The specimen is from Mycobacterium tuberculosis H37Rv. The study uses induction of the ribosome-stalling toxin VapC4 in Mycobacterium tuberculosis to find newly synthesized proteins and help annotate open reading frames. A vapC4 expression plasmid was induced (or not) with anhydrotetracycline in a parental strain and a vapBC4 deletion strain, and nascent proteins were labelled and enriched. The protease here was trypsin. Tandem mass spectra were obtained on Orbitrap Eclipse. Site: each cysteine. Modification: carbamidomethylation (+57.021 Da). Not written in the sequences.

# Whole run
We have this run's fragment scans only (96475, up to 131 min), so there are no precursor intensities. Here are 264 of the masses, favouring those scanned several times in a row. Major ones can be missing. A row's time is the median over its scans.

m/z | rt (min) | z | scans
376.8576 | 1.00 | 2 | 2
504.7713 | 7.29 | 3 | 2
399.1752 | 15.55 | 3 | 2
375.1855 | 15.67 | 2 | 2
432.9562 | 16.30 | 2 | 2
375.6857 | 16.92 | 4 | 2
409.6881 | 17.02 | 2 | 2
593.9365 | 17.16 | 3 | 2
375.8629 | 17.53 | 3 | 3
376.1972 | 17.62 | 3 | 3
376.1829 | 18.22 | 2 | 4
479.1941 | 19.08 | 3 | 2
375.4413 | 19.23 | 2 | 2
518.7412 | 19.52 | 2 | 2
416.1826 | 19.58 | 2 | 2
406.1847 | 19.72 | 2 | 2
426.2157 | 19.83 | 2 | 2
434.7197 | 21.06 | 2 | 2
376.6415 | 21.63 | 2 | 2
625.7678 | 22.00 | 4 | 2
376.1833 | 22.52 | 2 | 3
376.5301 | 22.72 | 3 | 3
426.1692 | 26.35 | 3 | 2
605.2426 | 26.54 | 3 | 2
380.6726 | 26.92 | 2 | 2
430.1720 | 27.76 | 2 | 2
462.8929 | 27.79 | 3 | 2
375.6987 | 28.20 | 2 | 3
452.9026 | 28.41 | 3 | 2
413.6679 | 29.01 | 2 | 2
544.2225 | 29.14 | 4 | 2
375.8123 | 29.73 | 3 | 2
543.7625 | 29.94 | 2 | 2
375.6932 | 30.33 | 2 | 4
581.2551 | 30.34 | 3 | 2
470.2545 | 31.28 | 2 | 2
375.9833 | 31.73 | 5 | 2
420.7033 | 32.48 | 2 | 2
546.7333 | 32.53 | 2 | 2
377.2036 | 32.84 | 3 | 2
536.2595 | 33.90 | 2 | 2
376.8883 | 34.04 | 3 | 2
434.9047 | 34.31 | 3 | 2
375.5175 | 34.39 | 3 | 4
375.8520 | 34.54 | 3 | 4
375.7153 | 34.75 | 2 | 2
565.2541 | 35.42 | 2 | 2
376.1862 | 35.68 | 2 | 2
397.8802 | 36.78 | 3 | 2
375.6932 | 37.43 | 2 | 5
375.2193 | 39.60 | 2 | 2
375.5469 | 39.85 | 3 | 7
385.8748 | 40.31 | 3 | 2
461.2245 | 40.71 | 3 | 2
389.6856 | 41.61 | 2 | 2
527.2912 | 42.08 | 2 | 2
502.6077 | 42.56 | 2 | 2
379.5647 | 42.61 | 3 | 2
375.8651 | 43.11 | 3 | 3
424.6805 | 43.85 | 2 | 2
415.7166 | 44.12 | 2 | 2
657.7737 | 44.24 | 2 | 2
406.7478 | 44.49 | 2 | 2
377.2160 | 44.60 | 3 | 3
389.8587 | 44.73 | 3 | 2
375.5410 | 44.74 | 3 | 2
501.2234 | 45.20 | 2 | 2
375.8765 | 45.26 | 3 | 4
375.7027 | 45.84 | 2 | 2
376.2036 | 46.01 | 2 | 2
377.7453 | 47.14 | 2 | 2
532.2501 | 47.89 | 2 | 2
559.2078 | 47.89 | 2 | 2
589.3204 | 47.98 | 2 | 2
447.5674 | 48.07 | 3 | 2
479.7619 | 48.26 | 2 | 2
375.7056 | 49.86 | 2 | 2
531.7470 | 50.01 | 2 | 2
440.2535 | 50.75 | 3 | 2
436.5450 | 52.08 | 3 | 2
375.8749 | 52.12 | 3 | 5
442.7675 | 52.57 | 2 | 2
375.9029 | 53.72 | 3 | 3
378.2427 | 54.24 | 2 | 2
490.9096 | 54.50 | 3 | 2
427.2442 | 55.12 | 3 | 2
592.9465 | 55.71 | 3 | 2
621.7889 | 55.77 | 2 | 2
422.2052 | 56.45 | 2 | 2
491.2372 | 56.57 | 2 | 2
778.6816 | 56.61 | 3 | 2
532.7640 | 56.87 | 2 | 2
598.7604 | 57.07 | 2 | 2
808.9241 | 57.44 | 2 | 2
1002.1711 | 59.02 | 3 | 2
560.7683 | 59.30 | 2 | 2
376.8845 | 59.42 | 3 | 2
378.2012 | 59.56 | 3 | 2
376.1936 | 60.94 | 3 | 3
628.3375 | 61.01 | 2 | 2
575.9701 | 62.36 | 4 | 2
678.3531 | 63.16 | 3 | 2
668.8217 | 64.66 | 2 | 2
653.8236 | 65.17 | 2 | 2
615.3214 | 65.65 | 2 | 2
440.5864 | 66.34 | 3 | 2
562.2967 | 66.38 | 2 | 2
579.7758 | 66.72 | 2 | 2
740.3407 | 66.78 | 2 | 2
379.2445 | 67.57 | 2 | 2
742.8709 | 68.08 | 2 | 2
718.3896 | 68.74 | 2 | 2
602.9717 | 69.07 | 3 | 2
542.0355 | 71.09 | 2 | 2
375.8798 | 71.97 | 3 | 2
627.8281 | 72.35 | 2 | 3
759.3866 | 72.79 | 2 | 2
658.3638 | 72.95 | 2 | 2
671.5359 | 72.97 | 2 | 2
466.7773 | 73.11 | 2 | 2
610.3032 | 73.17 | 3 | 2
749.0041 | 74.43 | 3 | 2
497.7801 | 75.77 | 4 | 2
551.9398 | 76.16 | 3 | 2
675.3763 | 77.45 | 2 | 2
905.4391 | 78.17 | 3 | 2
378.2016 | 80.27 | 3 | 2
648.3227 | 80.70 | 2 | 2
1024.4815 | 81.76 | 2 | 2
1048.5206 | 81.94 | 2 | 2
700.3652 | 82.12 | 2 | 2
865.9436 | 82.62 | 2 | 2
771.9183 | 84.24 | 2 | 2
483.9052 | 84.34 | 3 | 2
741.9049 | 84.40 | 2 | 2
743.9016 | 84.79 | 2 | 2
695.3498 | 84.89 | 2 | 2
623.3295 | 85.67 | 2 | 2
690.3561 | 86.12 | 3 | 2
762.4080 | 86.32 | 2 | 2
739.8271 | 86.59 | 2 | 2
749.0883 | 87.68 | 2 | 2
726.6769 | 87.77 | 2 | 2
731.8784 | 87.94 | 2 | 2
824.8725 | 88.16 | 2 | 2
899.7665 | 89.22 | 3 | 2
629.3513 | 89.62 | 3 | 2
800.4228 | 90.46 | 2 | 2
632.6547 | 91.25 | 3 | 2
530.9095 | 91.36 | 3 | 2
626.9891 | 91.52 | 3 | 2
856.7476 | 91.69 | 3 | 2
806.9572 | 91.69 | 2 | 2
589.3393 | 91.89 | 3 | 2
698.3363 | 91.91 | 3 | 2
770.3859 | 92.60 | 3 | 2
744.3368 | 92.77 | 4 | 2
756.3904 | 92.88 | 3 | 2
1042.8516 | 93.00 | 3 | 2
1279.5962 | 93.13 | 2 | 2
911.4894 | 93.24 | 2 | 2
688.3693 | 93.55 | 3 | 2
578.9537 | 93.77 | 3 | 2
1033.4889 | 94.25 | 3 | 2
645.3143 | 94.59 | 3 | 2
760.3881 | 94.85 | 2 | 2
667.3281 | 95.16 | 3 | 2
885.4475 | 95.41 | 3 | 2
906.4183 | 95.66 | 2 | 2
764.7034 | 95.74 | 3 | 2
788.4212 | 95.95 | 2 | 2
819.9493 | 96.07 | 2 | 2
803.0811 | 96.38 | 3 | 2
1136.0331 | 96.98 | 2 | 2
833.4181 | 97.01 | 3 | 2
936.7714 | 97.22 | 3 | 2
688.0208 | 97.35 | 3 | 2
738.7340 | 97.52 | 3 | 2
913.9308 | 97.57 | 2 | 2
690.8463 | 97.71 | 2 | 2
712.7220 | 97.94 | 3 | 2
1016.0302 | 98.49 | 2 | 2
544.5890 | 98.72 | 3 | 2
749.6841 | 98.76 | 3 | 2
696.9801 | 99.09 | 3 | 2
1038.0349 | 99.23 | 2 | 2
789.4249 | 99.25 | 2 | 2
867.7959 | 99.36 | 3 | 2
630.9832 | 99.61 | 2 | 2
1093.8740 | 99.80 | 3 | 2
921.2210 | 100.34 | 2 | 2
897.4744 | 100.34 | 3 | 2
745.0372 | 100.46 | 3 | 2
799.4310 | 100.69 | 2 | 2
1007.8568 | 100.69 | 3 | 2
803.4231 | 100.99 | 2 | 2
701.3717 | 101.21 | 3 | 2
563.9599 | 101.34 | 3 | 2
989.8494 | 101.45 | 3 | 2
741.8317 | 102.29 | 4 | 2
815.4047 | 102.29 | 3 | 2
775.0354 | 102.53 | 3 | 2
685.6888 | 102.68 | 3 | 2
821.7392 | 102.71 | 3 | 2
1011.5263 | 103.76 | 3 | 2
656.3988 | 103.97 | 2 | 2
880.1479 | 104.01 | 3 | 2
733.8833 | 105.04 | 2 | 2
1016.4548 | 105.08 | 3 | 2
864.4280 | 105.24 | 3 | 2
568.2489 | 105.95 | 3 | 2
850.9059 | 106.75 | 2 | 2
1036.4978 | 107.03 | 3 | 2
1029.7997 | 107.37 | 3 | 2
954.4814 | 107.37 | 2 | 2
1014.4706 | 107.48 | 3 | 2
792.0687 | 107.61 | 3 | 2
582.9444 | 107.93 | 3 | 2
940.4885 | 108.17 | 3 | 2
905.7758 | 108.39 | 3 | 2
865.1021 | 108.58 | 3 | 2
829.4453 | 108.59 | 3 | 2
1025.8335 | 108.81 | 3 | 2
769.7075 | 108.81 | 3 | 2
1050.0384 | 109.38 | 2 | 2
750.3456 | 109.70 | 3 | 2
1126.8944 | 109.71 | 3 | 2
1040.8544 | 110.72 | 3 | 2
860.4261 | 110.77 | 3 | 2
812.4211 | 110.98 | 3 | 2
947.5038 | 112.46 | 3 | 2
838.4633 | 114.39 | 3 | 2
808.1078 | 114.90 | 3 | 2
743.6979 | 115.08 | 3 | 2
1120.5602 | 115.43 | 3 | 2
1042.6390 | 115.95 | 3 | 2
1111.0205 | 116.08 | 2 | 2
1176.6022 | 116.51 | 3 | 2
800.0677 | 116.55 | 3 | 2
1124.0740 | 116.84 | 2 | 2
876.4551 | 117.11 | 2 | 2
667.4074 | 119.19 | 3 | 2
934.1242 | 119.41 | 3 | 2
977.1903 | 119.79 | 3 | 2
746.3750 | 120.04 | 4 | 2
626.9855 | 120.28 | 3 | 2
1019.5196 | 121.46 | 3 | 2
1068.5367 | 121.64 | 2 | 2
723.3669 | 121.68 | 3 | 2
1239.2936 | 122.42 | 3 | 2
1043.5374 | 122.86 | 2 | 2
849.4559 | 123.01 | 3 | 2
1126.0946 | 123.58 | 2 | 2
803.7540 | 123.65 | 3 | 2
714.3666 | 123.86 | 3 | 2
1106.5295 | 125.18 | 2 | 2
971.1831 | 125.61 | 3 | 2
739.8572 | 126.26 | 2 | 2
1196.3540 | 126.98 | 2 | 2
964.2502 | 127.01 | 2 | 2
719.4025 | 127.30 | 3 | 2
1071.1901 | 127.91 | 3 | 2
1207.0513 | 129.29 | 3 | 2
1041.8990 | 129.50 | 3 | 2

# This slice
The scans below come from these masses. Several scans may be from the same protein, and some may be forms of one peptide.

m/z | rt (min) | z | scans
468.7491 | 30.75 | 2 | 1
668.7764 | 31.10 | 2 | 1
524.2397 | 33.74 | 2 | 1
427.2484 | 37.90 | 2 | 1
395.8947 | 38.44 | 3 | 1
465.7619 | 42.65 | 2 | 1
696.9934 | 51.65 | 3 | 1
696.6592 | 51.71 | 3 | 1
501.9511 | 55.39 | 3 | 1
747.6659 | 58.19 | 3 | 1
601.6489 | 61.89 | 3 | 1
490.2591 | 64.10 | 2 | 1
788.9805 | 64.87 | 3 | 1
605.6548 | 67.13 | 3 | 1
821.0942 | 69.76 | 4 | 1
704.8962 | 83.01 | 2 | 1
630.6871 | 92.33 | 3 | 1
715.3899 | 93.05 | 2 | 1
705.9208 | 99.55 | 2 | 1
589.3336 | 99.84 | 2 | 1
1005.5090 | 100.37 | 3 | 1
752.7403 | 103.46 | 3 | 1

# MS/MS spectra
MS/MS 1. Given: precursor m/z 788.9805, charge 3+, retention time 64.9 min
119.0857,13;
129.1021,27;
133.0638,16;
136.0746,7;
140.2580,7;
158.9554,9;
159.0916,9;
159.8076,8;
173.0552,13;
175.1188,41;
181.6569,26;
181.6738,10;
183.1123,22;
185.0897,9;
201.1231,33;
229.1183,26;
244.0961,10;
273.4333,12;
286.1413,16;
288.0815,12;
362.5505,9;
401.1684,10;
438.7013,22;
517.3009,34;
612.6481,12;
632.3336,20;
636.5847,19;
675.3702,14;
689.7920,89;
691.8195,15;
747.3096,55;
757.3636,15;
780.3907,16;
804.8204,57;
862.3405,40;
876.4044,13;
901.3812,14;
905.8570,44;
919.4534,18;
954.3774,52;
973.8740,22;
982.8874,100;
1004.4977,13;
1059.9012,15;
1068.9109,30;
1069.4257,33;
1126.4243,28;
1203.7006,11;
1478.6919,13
Annotation:
- 175.1188: y1
- 517.3009: y3
- 632.3336: y4
- 876.4044: y6
- 438.7013: y6++
- 689.7920: y10++
- 747.3096: y11++
- 804.8204: y12++
- 862.3405: y13++
- 905.8570: y14++
- 954.3774: y15++
- 982.8874: y16++
- 1068.9109: y18++
- 1126.4243: y19++
- 229.1183: b2
- 286.1413: b3
- 401.1684: b4
- 973.8740: y16-H2O++
- 1059.9012: y18-H2O++
- 201.1231: a2
- 173.0552: int(DG)
- 288.0815: int(DGD)
- 159.0916: imm. W
Interpretation: LDGDGPSDDDSWNDEDDWRR (confidence 0.99)

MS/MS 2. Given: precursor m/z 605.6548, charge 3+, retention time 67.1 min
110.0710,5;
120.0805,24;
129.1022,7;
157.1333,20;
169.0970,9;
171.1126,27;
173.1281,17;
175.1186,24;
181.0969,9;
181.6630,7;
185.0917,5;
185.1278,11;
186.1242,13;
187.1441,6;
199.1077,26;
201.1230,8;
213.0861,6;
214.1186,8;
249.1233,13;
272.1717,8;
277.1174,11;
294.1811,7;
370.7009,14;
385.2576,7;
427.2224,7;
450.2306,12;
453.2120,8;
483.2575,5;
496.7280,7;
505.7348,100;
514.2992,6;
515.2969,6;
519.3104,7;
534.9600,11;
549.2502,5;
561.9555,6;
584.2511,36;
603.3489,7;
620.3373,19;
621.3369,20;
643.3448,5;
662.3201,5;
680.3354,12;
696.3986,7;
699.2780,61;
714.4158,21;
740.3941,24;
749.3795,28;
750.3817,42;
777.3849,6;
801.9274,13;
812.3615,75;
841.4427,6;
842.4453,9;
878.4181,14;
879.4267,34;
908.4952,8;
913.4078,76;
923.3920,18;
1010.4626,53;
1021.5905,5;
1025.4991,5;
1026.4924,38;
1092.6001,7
Annotation:
- 175.1186: y1
- 385.2576: y3
- 514.2992: y4
- 643.3448: y5
- 740.3941: y6
- 370.7009: y6++
- 841.4427: y7
- 201.1230: b2
- 680.3354: b6
- 777.3849: b7
- 662.3201: b6-H2O
- 173.1281: a2
- 110.0710: imm. H
- 842.4453: y7 isotope
Interpretation: ISLHNDPPVTPEEPLR with an M+1 precursor (confidence 0.90)

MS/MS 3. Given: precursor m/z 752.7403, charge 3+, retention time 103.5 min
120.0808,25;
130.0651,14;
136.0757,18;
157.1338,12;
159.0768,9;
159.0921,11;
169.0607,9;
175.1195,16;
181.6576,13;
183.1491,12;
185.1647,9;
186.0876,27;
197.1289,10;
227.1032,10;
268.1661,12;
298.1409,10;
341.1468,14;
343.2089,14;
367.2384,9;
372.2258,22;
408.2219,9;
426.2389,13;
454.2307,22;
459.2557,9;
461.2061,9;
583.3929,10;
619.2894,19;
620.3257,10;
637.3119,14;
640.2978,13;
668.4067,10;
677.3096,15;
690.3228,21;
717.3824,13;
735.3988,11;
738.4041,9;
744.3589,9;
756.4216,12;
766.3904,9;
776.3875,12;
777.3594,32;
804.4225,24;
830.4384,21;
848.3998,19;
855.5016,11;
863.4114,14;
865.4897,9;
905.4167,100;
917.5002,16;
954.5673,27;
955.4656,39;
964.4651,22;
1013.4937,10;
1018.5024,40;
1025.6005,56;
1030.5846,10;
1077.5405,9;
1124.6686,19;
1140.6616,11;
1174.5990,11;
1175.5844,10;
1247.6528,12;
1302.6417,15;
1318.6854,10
Annotation:
- 372.2258: y3
- 459.2557: y4
- 619.2894: y5
- 690.3228: y6
- 777.3594: y7
- 848.3998: y8
- 905.4167: y9
- 1018.5024: y10
- 1174.5990: y12
- 1302.6417: y14
- 159.0768: b2
- 756.4216: b9
- 855.5016: b10
- 954.5673: b11
- 426.2389: b5-H2O
- 738.4041: b9-H2O
Interpretation: SALTAAGLAVVGAGVLGASACSPQK (confidence 0.99)
Another precursor seems to contribute: ANYPAEYMAGLLTSVGDDKDK, 3+, precursor 753.36. Ions: b2 186.0876, y6 677.3096, y8 863.4114, y9 964.4651, y10 1077.5405, y12 1247.6528, y13 1318.6854

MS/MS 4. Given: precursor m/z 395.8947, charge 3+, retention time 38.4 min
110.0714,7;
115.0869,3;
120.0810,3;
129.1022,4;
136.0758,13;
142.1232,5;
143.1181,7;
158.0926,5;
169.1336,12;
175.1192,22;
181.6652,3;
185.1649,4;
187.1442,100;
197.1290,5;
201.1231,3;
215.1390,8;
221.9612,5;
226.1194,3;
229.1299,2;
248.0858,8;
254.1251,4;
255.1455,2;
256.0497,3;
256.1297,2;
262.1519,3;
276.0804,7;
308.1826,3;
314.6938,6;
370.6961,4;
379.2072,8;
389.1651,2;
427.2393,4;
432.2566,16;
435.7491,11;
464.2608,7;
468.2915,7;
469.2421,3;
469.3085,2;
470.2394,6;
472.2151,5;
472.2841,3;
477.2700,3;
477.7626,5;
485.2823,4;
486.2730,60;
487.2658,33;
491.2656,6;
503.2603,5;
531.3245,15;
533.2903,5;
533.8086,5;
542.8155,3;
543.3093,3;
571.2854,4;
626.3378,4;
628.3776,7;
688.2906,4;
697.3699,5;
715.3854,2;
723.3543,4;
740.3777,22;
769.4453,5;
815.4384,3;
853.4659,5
Annotation:
- 175.1192: y1
- 262.1519: y2
- 487.2658: y4
- 379.2072: y6++
- 435.7491: y7++
- 486.2730: y8++
- 542.8155: y9++
- 215.1390: b2
- 543.3093: b5
- 158.0926: y1-NH3
- 470.2394: y4-NH3
- 626.3378: y5-NH3
- 740.3777: y6-NH3
- 370.6961: y6-NH3++
- 853.4659: y7-NH3
- 427.2393: y7-NH3++
- 477.2700: y8-H2O++
- 477.7626: y8-NH3++
- 533.8086: y9-H2O++
- 197.1290: b2-H2O
- 187.1442: a2
- 226.1194: int(PQ)
- 485.2823: int(TLNR)
Interpretation: TLTLNRPQSR (confidence 0.99)

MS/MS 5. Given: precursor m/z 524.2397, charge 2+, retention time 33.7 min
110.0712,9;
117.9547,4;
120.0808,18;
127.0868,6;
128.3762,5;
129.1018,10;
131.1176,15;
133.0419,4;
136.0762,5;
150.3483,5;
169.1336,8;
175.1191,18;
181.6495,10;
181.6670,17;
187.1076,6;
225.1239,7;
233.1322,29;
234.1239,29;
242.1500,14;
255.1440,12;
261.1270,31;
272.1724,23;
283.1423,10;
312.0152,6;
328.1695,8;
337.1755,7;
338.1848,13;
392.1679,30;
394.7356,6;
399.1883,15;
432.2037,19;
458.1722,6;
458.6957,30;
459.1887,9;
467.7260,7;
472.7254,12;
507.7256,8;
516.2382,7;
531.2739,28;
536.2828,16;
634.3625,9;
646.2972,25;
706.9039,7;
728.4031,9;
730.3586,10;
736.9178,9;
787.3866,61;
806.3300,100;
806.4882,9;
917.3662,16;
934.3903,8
Annotation:
- 175.1191: y1
- 272.1724: y2
- 432.2037: y3
- 531.2739: y4
- 646.2972: y5
- 806.3300: y6
- 934.3903: y7
- 242.1500: b2
- 255.1440: y2-NH3
- 917.3662: y7-NH3
- 458.6957: y7-H2O++
- 459.1887: y7-NH3++
- 225.1239: b2-NH3
- 133.0419: imm. C(cam)
Interpretation: IQCDVCPR (confidence 0.99)

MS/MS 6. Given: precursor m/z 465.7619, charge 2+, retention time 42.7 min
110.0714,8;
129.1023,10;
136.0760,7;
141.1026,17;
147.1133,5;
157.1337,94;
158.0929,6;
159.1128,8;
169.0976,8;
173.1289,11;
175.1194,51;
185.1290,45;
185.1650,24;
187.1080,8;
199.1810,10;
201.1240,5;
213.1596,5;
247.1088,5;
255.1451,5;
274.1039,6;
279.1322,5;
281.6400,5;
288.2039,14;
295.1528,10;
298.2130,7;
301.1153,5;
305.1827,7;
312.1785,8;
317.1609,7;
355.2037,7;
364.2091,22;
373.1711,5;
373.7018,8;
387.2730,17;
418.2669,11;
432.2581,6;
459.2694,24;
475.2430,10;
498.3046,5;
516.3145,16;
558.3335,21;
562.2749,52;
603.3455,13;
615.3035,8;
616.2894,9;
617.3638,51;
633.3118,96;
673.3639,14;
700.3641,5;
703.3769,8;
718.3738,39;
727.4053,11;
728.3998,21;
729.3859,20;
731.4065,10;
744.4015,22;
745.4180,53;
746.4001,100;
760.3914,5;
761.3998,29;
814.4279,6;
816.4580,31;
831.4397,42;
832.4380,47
Annotation:
- 175.1194: y1
- 312.1785: y2
- 475.2430: y3
- 562.2749: y4
- 281.6400: y4++
- 633.3118: y5
- 317.1609: y5++
- 746.4001: y6
- 373.7018: y6++
- 185.1290: b2
- 298.2130: b3
- 158.0929: y1-NH3
- 295.1528: y2-NH3
- 615.3035: y5-H2O
- 616.2894: y5-NH3
- 157.1337: a2
- 110.0714: imm. H
- 136.0760: imm. Y
Interpretation: ALLASYHR (confidence 0.99)
Another precursor seems to contribute: VSADVGGGLR, 2+, precursor 465.75. Ions: b2 187.1080, y2 288.2039, b4 373.1711, y5 459.2694, y6 558.3335, y7 673.3639, y8 744.4015, y9 831.4397

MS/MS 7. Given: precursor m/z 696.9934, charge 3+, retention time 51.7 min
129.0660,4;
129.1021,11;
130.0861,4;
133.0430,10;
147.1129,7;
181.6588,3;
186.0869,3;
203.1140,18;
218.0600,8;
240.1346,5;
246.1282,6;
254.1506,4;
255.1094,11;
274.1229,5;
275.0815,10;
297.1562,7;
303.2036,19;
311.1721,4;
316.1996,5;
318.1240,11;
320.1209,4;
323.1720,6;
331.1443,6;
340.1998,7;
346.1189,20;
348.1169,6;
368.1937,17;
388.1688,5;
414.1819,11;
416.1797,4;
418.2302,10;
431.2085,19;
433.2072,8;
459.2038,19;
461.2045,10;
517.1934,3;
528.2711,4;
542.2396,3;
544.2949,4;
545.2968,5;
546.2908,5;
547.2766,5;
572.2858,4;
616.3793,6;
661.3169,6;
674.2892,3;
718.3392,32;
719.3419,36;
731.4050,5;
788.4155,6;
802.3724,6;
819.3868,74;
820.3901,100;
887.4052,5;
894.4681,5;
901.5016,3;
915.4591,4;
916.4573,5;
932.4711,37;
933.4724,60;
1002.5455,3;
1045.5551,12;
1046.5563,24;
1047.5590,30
Annotation:
- 616.3793: y6
- 731.4050: y7
- 894.4681: y8
- 887.4052: y16++
- 297.1562: b3-H2O
Interpretation: GEKPNTHDDAEYDAAVLSR with an M+1 precursor (confidence 0.60)

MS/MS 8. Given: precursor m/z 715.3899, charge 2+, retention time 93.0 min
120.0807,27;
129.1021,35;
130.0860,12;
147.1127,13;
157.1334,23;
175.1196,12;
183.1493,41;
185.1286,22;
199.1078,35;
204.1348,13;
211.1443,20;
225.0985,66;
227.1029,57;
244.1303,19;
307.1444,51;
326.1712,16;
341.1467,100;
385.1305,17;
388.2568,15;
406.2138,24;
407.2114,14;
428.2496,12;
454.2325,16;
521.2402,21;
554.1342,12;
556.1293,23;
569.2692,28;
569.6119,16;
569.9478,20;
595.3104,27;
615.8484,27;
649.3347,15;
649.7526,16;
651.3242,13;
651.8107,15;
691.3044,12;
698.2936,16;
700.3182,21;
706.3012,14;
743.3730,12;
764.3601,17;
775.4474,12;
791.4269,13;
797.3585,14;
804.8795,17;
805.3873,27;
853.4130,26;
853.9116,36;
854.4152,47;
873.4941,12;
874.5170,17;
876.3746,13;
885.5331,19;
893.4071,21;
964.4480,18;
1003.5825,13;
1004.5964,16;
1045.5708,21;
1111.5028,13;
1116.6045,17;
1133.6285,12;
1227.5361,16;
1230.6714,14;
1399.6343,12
Annotation:
- 147.1127: y1
- 204.1348: y2
- 388.2568: y4
- 885.5331: y9
- 1045.5708: y10
- 1116.6045: y11
- 185.1286: b2
- 129.1021: y1-H2O
- 130.0860: y1-NH3
- 157.1334: a2
Interpretation: LAEACGLDLVALGK (confidence 0.90)

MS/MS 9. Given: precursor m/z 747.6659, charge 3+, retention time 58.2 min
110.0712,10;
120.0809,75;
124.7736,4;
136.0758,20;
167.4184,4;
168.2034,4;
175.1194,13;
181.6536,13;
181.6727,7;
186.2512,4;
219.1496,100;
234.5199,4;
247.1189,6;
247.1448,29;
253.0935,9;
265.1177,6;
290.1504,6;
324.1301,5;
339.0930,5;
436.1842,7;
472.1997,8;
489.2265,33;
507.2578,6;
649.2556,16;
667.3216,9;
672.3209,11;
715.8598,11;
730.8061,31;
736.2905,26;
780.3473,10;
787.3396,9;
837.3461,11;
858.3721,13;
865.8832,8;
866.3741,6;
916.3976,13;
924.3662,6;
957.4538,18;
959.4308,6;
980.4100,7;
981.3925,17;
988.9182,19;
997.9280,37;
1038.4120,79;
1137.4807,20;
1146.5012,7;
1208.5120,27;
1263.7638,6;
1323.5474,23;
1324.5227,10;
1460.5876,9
Annotation:
- 175.1194: y1
- 489.2265: y4
- 649.2556: y5
- 736.2905: y6
- 837.3461: y7
- 924.3662: y8
- 981.3925: y9
- 1038.4120: y10
- 1137.4807: y11
- 1208.5120: y12
- 1323.5474: y13
- 730.8061: y14++
- 780.3473: y15++
- 916.3976: y18++
- 997.9280: y19++
- 247.1448: b2
- 472.1997: y4-NH3
- 988.9182: y19-H2O++
- 219.1496: a2
- 253.0935: int(HD)
- 265.1177: int(YT)
- 324.1301: int(HDA)
- 436.1842: int(YTGN)
- 110.0712: imm. H
- 120.0809: imm. F
- 136.0758: imm. Y
Interpretation: FVYTGNVHDAVGGSTSCPGCR (confidence 0.99)

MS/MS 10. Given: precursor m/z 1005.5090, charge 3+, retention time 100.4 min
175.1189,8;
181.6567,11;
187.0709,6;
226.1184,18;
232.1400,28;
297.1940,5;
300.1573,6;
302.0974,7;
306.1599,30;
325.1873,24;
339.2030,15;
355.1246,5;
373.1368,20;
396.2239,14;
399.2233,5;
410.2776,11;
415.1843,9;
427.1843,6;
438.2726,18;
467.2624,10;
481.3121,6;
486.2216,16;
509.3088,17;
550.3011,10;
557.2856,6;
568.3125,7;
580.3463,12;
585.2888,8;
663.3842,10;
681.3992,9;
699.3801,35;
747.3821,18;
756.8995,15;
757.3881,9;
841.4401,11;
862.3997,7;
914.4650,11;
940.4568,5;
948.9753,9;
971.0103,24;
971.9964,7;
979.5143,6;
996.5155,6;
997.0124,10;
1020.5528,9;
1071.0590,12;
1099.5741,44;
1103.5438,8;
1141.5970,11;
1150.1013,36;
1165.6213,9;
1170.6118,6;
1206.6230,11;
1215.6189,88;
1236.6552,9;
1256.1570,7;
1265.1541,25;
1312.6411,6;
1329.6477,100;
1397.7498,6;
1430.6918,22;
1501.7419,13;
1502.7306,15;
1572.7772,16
Annotation:
- 175.1189: y1
- 232.1400: y2
- 1170.6118: y12
- 1397.7498: y14
- 699.3801: y14++
- 756.8995: y15++
- 914.4650: y18++
- 971.0103: y19++
- 1071.0590: y21++
- 1099.5741: y22++
- 1150.1013: y23++
- 1215.6189: y24++
- 1265.1541: y25++
- 187.0709: b2
- 373.1368: b4
- 486.2216: b5
- 585.2888: b6
- 1502.7306: b15
- 1141.5970: y23-NH3++
- 1206.6230: y24-H2O++
- 1256.1570: y25-H2O++
- 355.1246: b4-H2O
- 300.1573: int(ADL)
- 302.0974: int(DAD)
- 399.2233: int(ADLV)
- 415.1843: int(DADL)
Interpretation: ADADLVMTGTVLTVDDARPTAEAIAVADGR (confidence 0.98)

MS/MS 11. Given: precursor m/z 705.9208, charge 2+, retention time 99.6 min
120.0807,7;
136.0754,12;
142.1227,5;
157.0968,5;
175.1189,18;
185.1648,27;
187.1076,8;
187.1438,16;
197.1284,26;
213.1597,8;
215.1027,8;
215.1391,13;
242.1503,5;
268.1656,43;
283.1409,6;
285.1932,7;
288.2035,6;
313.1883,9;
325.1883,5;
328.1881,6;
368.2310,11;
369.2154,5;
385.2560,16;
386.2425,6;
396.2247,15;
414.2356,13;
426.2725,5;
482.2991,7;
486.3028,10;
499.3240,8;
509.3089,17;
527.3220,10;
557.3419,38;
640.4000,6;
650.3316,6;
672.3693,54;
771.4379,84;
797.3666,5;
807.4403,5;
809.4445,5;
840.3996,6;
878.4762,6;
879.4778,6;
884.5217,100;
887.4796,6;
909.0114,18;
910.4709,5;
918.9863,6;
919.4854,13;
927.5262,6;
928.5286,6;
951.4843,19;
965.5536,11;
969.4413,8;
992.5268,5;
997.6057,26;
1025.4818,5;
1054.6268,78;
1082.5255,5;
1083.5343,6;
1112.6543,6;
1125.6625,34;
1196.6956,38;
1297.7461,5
Annotation:
- 175.1189: y1
- 288.2035: y2
- 385.2560: y3
- 486.3028: y4
- 557.3419: y5
- 672.3693: y6
- 771.4379: y7
- 884.5217: y8
- 997.6057: y9
- 1054.6268: y10
- 1125.6625: y11
- 1196.6956: y12
- 1297.7461: y13
- 215.1391: b2
- 414.2356: b5
- 527.3220: b6
- 640.4000: b7
- 368.2310: y3-NH3
- 197.1284: b2-H2O
- 268.1656: b3-H2O
- 396.2247: b5-H2O
- 509.3089: b6-H2O
- 187.1438: a2
- 386.2425: a5
- 499.3240: a6
- 185.1648: int(LV-CO)
- 187.1076: int(VD-CO)
- 213.1597: int(LV)
- 215.1027: int(VD)
- 242.1503: int(AGL)
- 313.1883: int(AAGL)
- 328.1881: int(LVD)
Interpretation: LTAAGLLVDATPLR (confidence 0.99)

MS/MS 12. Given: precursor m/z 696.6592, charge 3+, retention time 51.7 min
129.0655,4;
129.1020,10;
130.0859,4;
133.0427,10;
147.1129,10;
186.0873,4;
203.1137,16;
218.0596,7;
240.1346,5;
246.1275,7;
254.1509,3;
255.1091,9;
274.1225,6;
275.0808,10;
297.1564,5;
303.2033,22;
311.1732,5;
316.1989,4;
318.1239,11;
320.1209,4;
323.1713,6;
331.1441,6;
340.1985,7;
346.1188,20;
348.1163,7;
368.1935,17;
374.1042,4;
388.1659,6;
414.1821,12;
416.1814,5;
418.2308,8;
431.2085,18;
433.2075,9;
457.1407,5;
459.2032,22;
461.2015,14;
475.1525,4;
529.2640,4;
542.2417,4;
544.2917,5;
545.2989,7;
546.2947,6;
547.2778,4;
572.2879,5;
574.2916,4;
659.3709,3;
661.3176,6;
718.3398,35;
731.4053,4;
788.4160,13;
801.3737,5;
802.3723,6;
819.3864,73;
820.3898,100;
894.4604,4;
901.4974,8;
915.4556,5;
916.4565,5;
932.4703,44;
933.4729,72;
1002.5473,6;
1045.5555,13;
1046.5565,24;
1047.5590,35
Annotation:
- 731.4053: y7
- 894.4604: y8
- 297.1564: b3-H2O
Interpretation: GEKPNTHDDAEYDAAVLSR (confidence 0.60)
Another precursor seems to contribute: AGGCLITGNEDGVK, 2+, precursor 695.84. Ions: b2 129.0655, y1 147.1129, b3 186.0873, y3 303.2033, b4 346.1188, y4 418.2308, b5 459.2032, b6 572.2879, y6 661.3176, y7 718.3398, y8 819.3864, y9 932.4703, y10 1045.5555

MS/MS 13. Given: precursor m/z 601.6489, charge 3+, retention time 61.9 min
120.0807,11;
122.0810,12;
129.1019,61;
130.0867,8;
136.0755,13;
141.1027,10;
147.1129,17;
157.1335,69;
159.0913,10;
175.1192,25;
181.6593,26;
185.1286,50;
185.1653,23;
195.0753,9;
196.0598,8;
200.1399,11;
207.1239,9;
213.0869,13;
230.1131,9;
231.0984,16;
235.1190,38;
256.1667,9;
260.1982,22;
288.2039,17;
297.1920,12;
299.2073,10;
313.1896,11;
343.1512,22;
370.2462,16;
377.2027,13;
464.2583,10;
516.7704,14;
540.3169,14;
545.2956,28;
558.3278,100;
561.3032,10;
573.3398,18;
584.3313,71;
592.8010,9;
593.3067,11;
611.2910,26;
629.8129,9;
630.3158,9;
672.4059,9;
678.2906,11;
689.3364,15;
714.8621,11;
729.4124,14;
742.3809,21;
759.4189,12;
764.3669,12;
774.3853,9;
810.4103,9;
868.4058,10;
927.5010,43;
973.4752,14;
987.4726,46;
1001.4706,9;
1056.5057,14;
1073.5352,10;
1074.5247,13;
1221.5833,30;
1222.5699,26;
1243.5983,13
Annotation:
- 377.2027: y3
- 545.2956: y5
- 987.4726: y9
- 1221.5833: y11
- 611.2910: y11++
- 689.3364: y13++
- 774.3853: y15++
- 185.1286: b2
- 256.1667: b3
- 313.1896: b4
- 629.8129: b13++
- 231.0984: y2-H2O
- 157.1335: a2
- 297.1920: int(PAK)
- 630.3158: b13++ isotope
Interpretation: LAAGLGVPHPDTEPAKET (confidence 0.90)

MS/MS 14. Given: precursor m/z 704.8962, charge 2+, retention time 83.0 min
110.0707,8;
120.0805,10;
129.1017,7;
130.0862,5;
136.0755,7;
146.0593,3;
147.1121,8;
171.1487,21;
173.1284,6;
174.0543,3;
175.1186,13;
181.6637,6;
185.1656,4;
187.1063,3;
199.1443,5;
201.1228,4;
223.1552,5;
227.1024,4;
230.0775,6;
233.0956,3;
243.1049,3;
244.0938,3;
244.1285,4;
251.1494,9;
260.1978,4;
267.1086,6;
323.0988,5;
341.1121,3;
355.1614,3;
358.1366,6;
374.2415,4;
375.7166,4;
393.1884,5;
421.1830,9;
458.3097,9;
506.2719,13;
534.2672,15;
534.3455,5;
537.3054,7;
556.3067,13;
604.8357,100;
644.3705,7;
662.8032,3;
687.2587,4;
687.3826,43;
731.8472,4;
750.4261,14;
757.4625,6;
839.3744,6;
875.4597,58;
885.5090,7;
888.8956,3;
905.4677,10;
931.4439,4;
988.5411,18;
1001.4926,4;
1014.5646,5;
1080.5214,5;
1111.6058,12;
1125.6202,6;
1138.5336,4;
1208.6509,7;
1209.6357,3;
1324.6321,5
Annotation:
- 175.1186: y1
- 458.3097: y4
- 644.3705: y6
- 757.4625: y7
- 885.5090: y8
- 1014.5646: y9
- 1111.6058: y10
- 556.3067: y10++
- 1208.6509: y11
- 604.8357: y11++
- 201.1228: b2
- 173.1284: a2
- 355.1614: int(PEQ)
Interpretation: TVPPEQIADLAVR (confidence 0.99)
Another precursor seems to contribute: GPEHLPEDLVFR, 2+, precursor 704.87. Ions: b4 421.1830, b5 534.2672, y7 875.4597, y8 988.5411

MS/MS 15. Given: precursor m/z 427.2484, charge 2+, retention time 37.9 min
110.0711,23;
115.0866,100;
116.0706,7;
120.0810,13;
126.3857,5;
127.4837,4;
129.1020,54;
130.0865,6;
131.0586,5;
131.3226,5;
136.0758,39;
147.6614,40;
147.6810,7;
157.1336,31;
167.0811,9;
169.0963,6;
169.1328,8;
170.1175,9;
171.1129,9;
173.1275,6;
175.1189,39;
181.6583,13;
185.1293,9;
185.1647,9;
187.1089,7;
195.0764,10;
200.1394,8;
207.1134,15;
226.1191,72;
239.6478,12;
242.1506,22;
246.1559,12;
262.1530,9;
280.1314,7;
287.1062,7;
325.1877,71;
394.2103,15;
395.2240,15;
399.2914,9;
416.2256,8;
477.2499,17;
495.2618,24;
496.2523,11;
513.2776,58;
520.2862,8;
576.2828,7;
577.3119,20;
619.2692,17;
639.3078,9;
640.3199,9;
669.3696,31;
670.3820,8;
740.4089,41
Annotation:
- 175.1189: y1
- 262.1530: y2
- 416.2256: y4
- 513.2776: y5
- 669.3696: y7
- 185.1293: b2
- 242.1506: b3
- 495.2618: y5-H2O
- 496.2523: y5-NH3
- 157.1336: a2
Interpretation: AIGVPPGSR (confidence 0.98)

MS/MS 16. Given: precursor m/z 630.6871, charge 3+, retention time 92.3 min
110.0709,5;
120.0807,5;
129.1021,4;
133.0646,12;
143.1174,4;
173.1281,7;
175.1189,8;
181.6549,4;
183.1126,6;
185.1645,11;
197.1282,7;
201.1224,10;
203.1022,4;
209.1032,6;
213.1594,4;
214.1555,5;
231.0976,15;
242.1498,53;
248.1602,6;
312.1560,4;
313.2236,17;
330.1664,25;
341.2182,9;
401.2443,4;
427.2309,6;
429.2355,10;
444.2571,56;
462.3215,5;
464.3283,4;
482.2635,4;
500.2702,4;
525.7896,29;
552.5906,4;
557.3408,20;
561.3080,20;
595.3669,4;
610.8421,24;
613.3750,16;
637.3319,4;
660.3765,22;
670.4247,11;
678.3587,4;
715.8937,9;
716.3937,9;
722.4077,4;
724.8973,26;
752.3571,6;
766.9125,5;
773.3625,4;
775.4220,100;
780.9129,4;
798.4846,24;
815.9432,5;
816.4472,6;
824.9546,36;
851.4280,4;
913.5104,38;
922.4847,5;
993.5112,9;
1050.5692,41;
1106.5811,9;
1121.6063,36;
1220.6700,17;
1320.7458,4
Annotation:
- 175.1189: y1
- 444.2571: y4
- 557.3408: y5
- 670.4247: y6
- 798.4846: y7
- 913.5104: y8
- 1050.5692: y9
- 525.7896: y9++
- 1121.6063: y10
- 561.3080: y10++
- 1220.6700: y11
- 610.8421: y11++
- 660.3765: y12++
- 724.8973: y13++
- 775.4220: y14++
- 824.9546: y15++
- 242.1498: b3
- 341.2182: b4
- 427.2309: y4-NH3
- 715.8937: y13-H2O++
- 766.9125: y14-NH3++
- 815.9432: y15-H2O++
- 816.4472: y15-NH3++
- 214.1555: a3
- 313.2236: a4
- 173.1281: int(VT-CO)
- 183.1126: int(VT-H2O)
- 185.1645: int(LV-CO)
- 201.1224: int(VT)
- 203.1022: int(TE-CO)
- 209.1032: int(AH)
- 213.1594: int(LV)
- 231.0976: int(TE)
- 312.1560: int(VTE-H2O)
- 330.1664: int(VTE)
- 429.2355: int(VTEV)
- 110.0709: imm. H
- 716.3937: y13-H2O++ isotope
Interpretation: AGLVTEVVAHDQLLPTAR (confidence 0.99)

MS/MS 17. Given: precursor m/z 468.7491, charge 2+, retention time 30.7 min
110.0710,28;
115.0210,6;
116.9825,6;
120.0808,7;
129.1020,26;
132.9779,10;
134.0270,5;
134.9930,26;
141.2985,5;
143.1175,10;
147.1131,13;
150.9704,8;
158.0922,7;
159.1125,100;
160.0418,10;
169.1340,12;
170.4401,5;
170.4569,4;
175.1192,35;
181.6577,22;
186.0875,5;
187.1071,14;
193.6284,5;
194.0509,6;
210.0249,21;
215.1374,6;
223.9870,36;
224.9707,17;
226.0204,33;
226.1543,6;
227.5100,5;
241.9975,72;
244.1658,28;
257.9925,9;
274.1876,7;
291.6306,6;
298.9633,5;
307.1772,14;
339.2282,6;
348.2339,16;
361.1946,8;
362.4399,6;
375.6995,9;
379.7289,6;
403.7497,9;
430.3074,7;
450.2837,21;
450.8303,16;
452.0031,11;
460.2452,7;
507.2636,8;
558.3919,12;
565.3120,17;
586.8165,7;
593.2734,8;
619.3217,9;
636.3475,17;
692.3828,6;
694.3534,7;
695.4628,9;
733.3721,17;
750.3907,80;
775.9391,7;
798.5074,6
Annotation:
- 175.1192: y1
- 450.2837: y3
- 565.3120: y4
- 636.3475: y5
- 750.3907: y6
- 375.6995: y6++
- 187.1071: b2
- 158.0922: y1-NH3
- 619.3217: y5-NH3
- 159.1125: a2
- 120.0808: imm. F
Interpretation: SVNADFKR (confidence 0.99)

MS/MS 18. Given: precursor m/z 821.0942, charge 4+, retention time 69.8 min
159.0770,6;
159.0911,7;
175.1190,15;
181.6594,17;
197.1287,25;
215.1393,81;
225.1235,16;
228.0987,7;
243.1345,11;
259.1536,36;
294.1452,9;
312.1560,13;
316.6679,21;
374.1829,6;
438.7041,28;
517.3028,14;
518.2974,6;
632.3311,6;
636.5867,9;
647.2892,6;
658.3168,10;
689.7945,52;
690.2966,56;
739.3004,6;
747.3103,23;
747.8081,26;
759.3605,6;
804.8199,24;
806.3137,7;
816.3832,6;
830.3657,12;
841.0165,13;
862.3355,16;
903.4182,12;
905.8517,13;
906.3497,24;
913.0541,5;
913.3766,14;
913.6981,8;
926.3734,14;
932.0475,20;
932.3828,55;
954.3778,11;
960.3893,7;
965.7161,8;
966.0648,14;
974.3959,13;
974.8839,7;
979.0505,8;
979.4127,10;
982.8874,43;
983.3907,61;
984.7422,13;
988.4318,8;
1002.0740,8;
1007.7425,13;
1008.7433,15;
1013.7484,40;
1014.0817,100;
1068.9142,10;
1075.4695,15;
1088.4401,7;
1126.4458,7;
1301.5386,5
Compared with scan 1, the neutral mass is about 916.43 Da heavier. Recurring here: scan 1's y10++, y11++, y12++, y13++, y14++, y15++, y16++ and y18++.
Annotation:
- 175.1190: y1
- 517.3028: y3
- 259.1536: y3++
- 632.3311: y4
- 316.6679: y4++
- 374.1829: y5++
- 438.7041: y6++
- 689.7945: y10++
- 747.3103: y11++
- 804.8199: y12++
- 862.3355: y13++
- 905.8517: y14++
- 954.3778: y15++
- 636.5867: y15+++
- 982.8874: y16++
- 1068.9142: y18++
- 841.0165: y21+++
- 913.0541: y23+++
- 932.0475: y24+++
- 984.7422: y26+++
- 1013.7484: y27+++
- 243.1345: b2
- 974.3959: y7-NH3
- 1088.4401: y8-NH3
- 225.1235: b2-H2O
- 312.1560: b3-H2O
- 215.1393: a2
- 159.0770: int(GT)
- 159.0911: imm. W
- 690.2966: y10++ isotope
- 747.8081: y11++ isotope
- 906.3497: y14++ isotope
- 932.3828: y24+++ isotope
- 983.3907: y16++ isotope
- 1014.0817: y27+++ isotope
Interpretation: ELSGTGTDRLDGDGPSDDDSWNDEDDWRR (confidence 0.99)

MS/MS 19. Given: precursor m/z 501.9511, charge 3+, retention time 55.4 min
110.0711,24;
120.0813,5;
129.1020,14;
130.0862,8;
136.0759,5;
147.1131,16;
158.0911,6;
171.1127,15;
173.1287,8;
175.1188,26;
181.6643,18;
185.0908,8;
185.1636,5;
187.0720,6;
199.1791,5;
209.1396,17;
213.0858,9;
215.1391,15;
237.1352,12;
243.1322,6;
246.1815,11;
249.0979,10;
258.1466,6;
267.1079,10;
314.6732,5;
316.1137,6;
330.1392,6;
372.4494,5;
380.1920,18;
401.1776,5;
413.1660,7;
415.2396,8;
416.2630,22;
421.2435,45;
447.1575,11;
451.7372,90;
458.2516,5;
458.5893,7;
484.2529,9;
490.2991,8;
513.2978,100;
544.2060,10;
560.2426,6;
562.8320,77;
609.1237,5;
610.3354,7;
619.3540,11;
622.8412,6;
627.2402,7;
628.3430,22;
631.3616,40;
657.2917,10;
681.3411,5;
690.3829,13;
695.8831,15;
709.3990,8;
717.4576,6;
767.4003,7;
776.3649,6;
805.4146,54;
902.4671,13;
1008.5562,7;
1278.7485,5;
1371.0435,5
Annotation:
- 175.1188: y1
- 416.2630: y3
- 628.3430: y5
- 314.6732: y5++
- 513.2978: y9++
- 562.8320: y10++
- 631.3616: y11++
- 421.2435: y11+++
- 695.8831: y12++
- 243.1322: b2
- 380.1920: b3
- 158.0911: y1-NH3
- 610.3354: y5-H2O
- 1008.5562: y9-NH3
- 215.1391: a2
- 185.0908: int(PD-CO)
- 209.1396: int(HV-CO)
- 213.0858: int(PD)
- 237.1352: int(HV)
- 249.0979: int(EH-H2O)
- 267.1079: int(EH)
- 110.0711: imm. H
Interpretation: LEHVGAIRPDQLR (confidence 0.99)

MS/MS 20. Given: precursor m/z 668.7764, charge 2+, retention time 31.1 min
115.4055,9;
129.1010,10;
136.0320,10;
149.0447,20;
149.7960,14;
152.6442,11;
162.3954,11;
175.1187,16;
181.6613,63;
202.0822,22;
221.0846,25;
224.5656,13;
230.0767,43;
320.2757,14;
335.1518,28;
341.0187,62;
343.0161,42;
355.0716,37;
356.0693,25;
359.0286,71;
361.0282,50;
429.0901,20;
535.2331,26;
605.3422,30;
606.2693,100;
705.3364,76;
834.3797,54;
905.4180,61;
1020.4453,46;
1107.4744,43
Annotation:
- 175.1187: y1
- 335.1518: y2
- 535.2331: y4
- 606.2693: y5
- 705.3364: y6
- 834.3797: y7
- 905.4180: y8
- 1020.4453: y9
- 1107.4744: y10
- 230.0767: b2
- 202.0822: a2
Interpretation: NDSDAEVAAECR (confidence 0.99)

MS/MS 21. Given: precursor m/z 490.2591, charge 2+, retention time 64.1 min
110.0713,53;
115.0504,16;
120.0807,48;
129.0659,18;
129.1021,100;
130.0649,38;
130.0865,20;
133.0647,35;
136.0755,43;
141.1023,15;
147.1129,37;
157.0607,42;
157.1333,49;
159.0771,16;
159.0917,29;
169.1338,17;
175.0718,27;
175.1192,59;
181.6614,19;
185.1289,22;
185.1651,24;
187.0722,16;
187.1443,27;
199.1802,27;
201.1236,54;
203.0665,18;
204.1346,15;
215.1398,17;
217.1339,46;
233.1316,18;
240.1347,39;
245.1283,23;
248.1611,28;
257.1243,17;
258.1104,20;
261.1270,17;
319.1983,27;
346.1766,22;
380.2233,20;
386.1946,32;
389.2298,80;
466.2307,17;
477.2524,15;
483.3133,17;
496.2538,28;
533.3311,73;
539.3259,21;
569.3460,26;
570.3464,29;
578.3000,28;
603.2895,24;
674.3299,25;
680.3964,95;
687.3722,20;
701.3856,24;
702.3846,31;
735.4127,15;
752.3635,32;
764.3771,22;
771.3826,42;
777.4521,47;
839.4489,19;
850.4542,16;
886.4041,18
Annotation:
- 147.1129: y1
- 248.1611: y2
- 319.1983: y3
- 533.3311: y5
- 680.3964: y6
- 777.4521: y7
- 389.2298: y7++
- 203.0665: b2
- 129.1021: y1-H2O
- 130.0865: y1-NH3
- 380.2233: y7-H2O++
- 175.0718: a2
- 346.1766: int(PFT)
- 120.0807: imm. F
Interpretation: SDPFTIATK (confidence 0.99)

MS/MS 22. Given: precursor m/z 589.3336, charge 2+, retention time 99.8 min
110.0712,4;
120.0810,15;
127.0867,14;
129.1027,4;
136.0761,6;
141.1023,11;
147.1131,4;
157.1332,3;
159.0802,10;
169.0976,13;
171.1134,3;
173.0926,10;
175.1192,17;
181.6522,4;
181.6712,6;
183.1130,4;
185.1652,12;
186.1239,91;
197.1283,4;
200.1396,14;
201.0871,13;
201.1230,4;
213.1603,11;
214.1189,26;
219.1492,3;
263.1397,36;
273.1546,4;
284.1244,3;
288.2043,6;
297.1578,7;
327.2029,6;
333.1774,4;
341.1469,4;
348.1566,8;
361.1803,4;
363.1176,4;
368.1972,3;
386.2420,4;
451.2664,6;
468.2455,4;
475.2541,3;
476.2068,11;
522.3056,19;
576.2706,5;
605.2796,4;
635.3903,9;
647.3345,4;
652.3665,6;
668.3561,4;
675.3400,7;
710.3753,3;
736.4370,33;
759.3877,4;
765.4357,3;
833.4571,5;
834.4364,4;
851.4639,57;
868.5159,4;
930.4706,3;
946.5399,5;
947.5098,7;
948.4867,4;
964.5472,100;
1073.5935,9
Annotation:
- 175.1192: y1
- 288.2043: y2
- 451.2664: y3
- 522.3056: y4
- 635.3903: y5
- 736.4370: y6
- 851.4639: y7
- 964.5472: y8
- 214.1189: b2
- 327.2029: b3
- 833.4571: y7-H2O
- 834.4364: y7-NH3
- 946.5399: y8-H2O
- 710.3753: b7-NH3
- 186.1239: a2
- 185.1652: int(VL-CO)
- 213.1603: int(VL)
- 136.0761: imm. Y
Interpretation: NVLDTLAYLR (confidence 0.99)

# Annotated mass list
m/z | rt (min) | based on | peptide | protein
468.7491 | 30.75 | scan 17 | SVNADFKR | Conserved protein (O06578)
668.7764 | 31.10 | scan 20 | NDSDAEVAAECR | pflA
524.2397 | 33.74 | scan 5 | IQCDVCPR | pflA
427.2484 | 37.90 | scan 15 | AIGVPPGSR | Conserved protein (O06418)
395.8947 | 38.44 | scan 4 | TLTLNRPQSR | echA16
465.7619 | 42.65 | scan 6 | ALLASYHR | echA16
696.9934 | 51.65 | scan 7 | GEKPNTHDDAEYDAAVLSR with an M+1 precursor (uncertain) | Conserved protein (O06578), if the peptide is right
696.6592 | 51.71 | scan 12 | GEKPNTHDDAEYDAAVLSR (uncertain) | Conserved protein (O06578), if the peptide is right
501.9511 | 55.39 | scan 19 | LEHVGAIRPDQLR | Conserved protein (O06418)
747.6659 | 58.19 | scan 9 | FVYTGNVHDAVGGSTSCPGCR | pflA
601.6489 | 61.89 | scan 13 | LAAGLGVPHPDTEPAKET | Rv0770
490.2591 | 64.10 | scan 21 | SDPFTIATK | pflA
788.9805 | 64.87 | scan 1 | LDGDGPSDDDSWNDEDDWRR | DUF3073 domain-containing protein (I6XWB9)
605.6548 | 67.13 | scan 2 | ISLHNDPPVTPEEPLR with an M+1 precursor | Conserved protein (O06418)
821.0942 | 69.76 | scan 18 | ELSGTGTDRLDGDGPSDDDSWNDEDDWRR | DUF3073 domain-containing protein (I6XWB9)
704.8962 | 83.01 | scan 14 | TVPPEQIADLAVR | Conserved protein (O06418)
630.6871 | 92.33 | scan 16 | AGLVTEVVAHDQLLPTAR | echA16
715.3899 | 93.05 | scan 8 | LAEACGLDLVALGK | Rv0770
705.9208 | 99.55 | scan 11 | LTAAGLLVDATPLR | Conserved protein (O06578)
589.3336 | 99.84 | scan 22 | NVLDTLAYLR | pflA
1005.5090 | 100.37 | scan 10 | ADADLVMTGTVLTVDDARPTAEAIAVADGR | Conserved protein (O06418)
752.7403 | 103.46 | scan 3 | SALTAAGLAVVGAGVLGASACSPQK | atsH

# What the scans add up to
- Scans 1 and 18: 2 peptides of DUF3073 domain-containing protein (Rv0810c, I6XWB9). These scans cover residues 32-60 of its 60 residues.
- Scans 2, 10, 14, 15 and 19: 5 peptides of Conserved protein (Rv0552, O06418). These scans cover residues 2-31, 304-312, 369-381, 430-445 and 510-522 of its 534 residues.
- Scans 4, 6 and 16: 3 peptides of Probable enoyl-CoA hydratase EchA16 (Enoyl hydrase) (Unsaturated acyl-CoA hydratase) (Crotonase) (echA16, I6YEH6). These scans cover residues 16-25, 166-183 and 199-206 of its 249 residues.
- Scans 5, 9, 20, 21 and 22: 5 peptides of Probable pyruvate formate lyase activating protein PflA (Formate acetyltransferase activating enzyme) ([pyruvate formate-lyase] activating enzyme) (pflA, P95188). These scans cover residues 2-10, 20-27, 202-211, 229-240 and 288-308 of its 362 residues.
- Scans 8 and 13: 2 peptides of Uncharacterized oxidoreductase Rv0770 (Rv0770, P9WNY3). These scans cover residues 196-209 and 278-295 of its 295 residues.
- Scans 11 and 17: 2 peptides of Conserved protein (Rv1126c, O06578). These scans cover residues 39-52 and 86-93 of its 201 residues. Scans 7 and 12 may belong here too.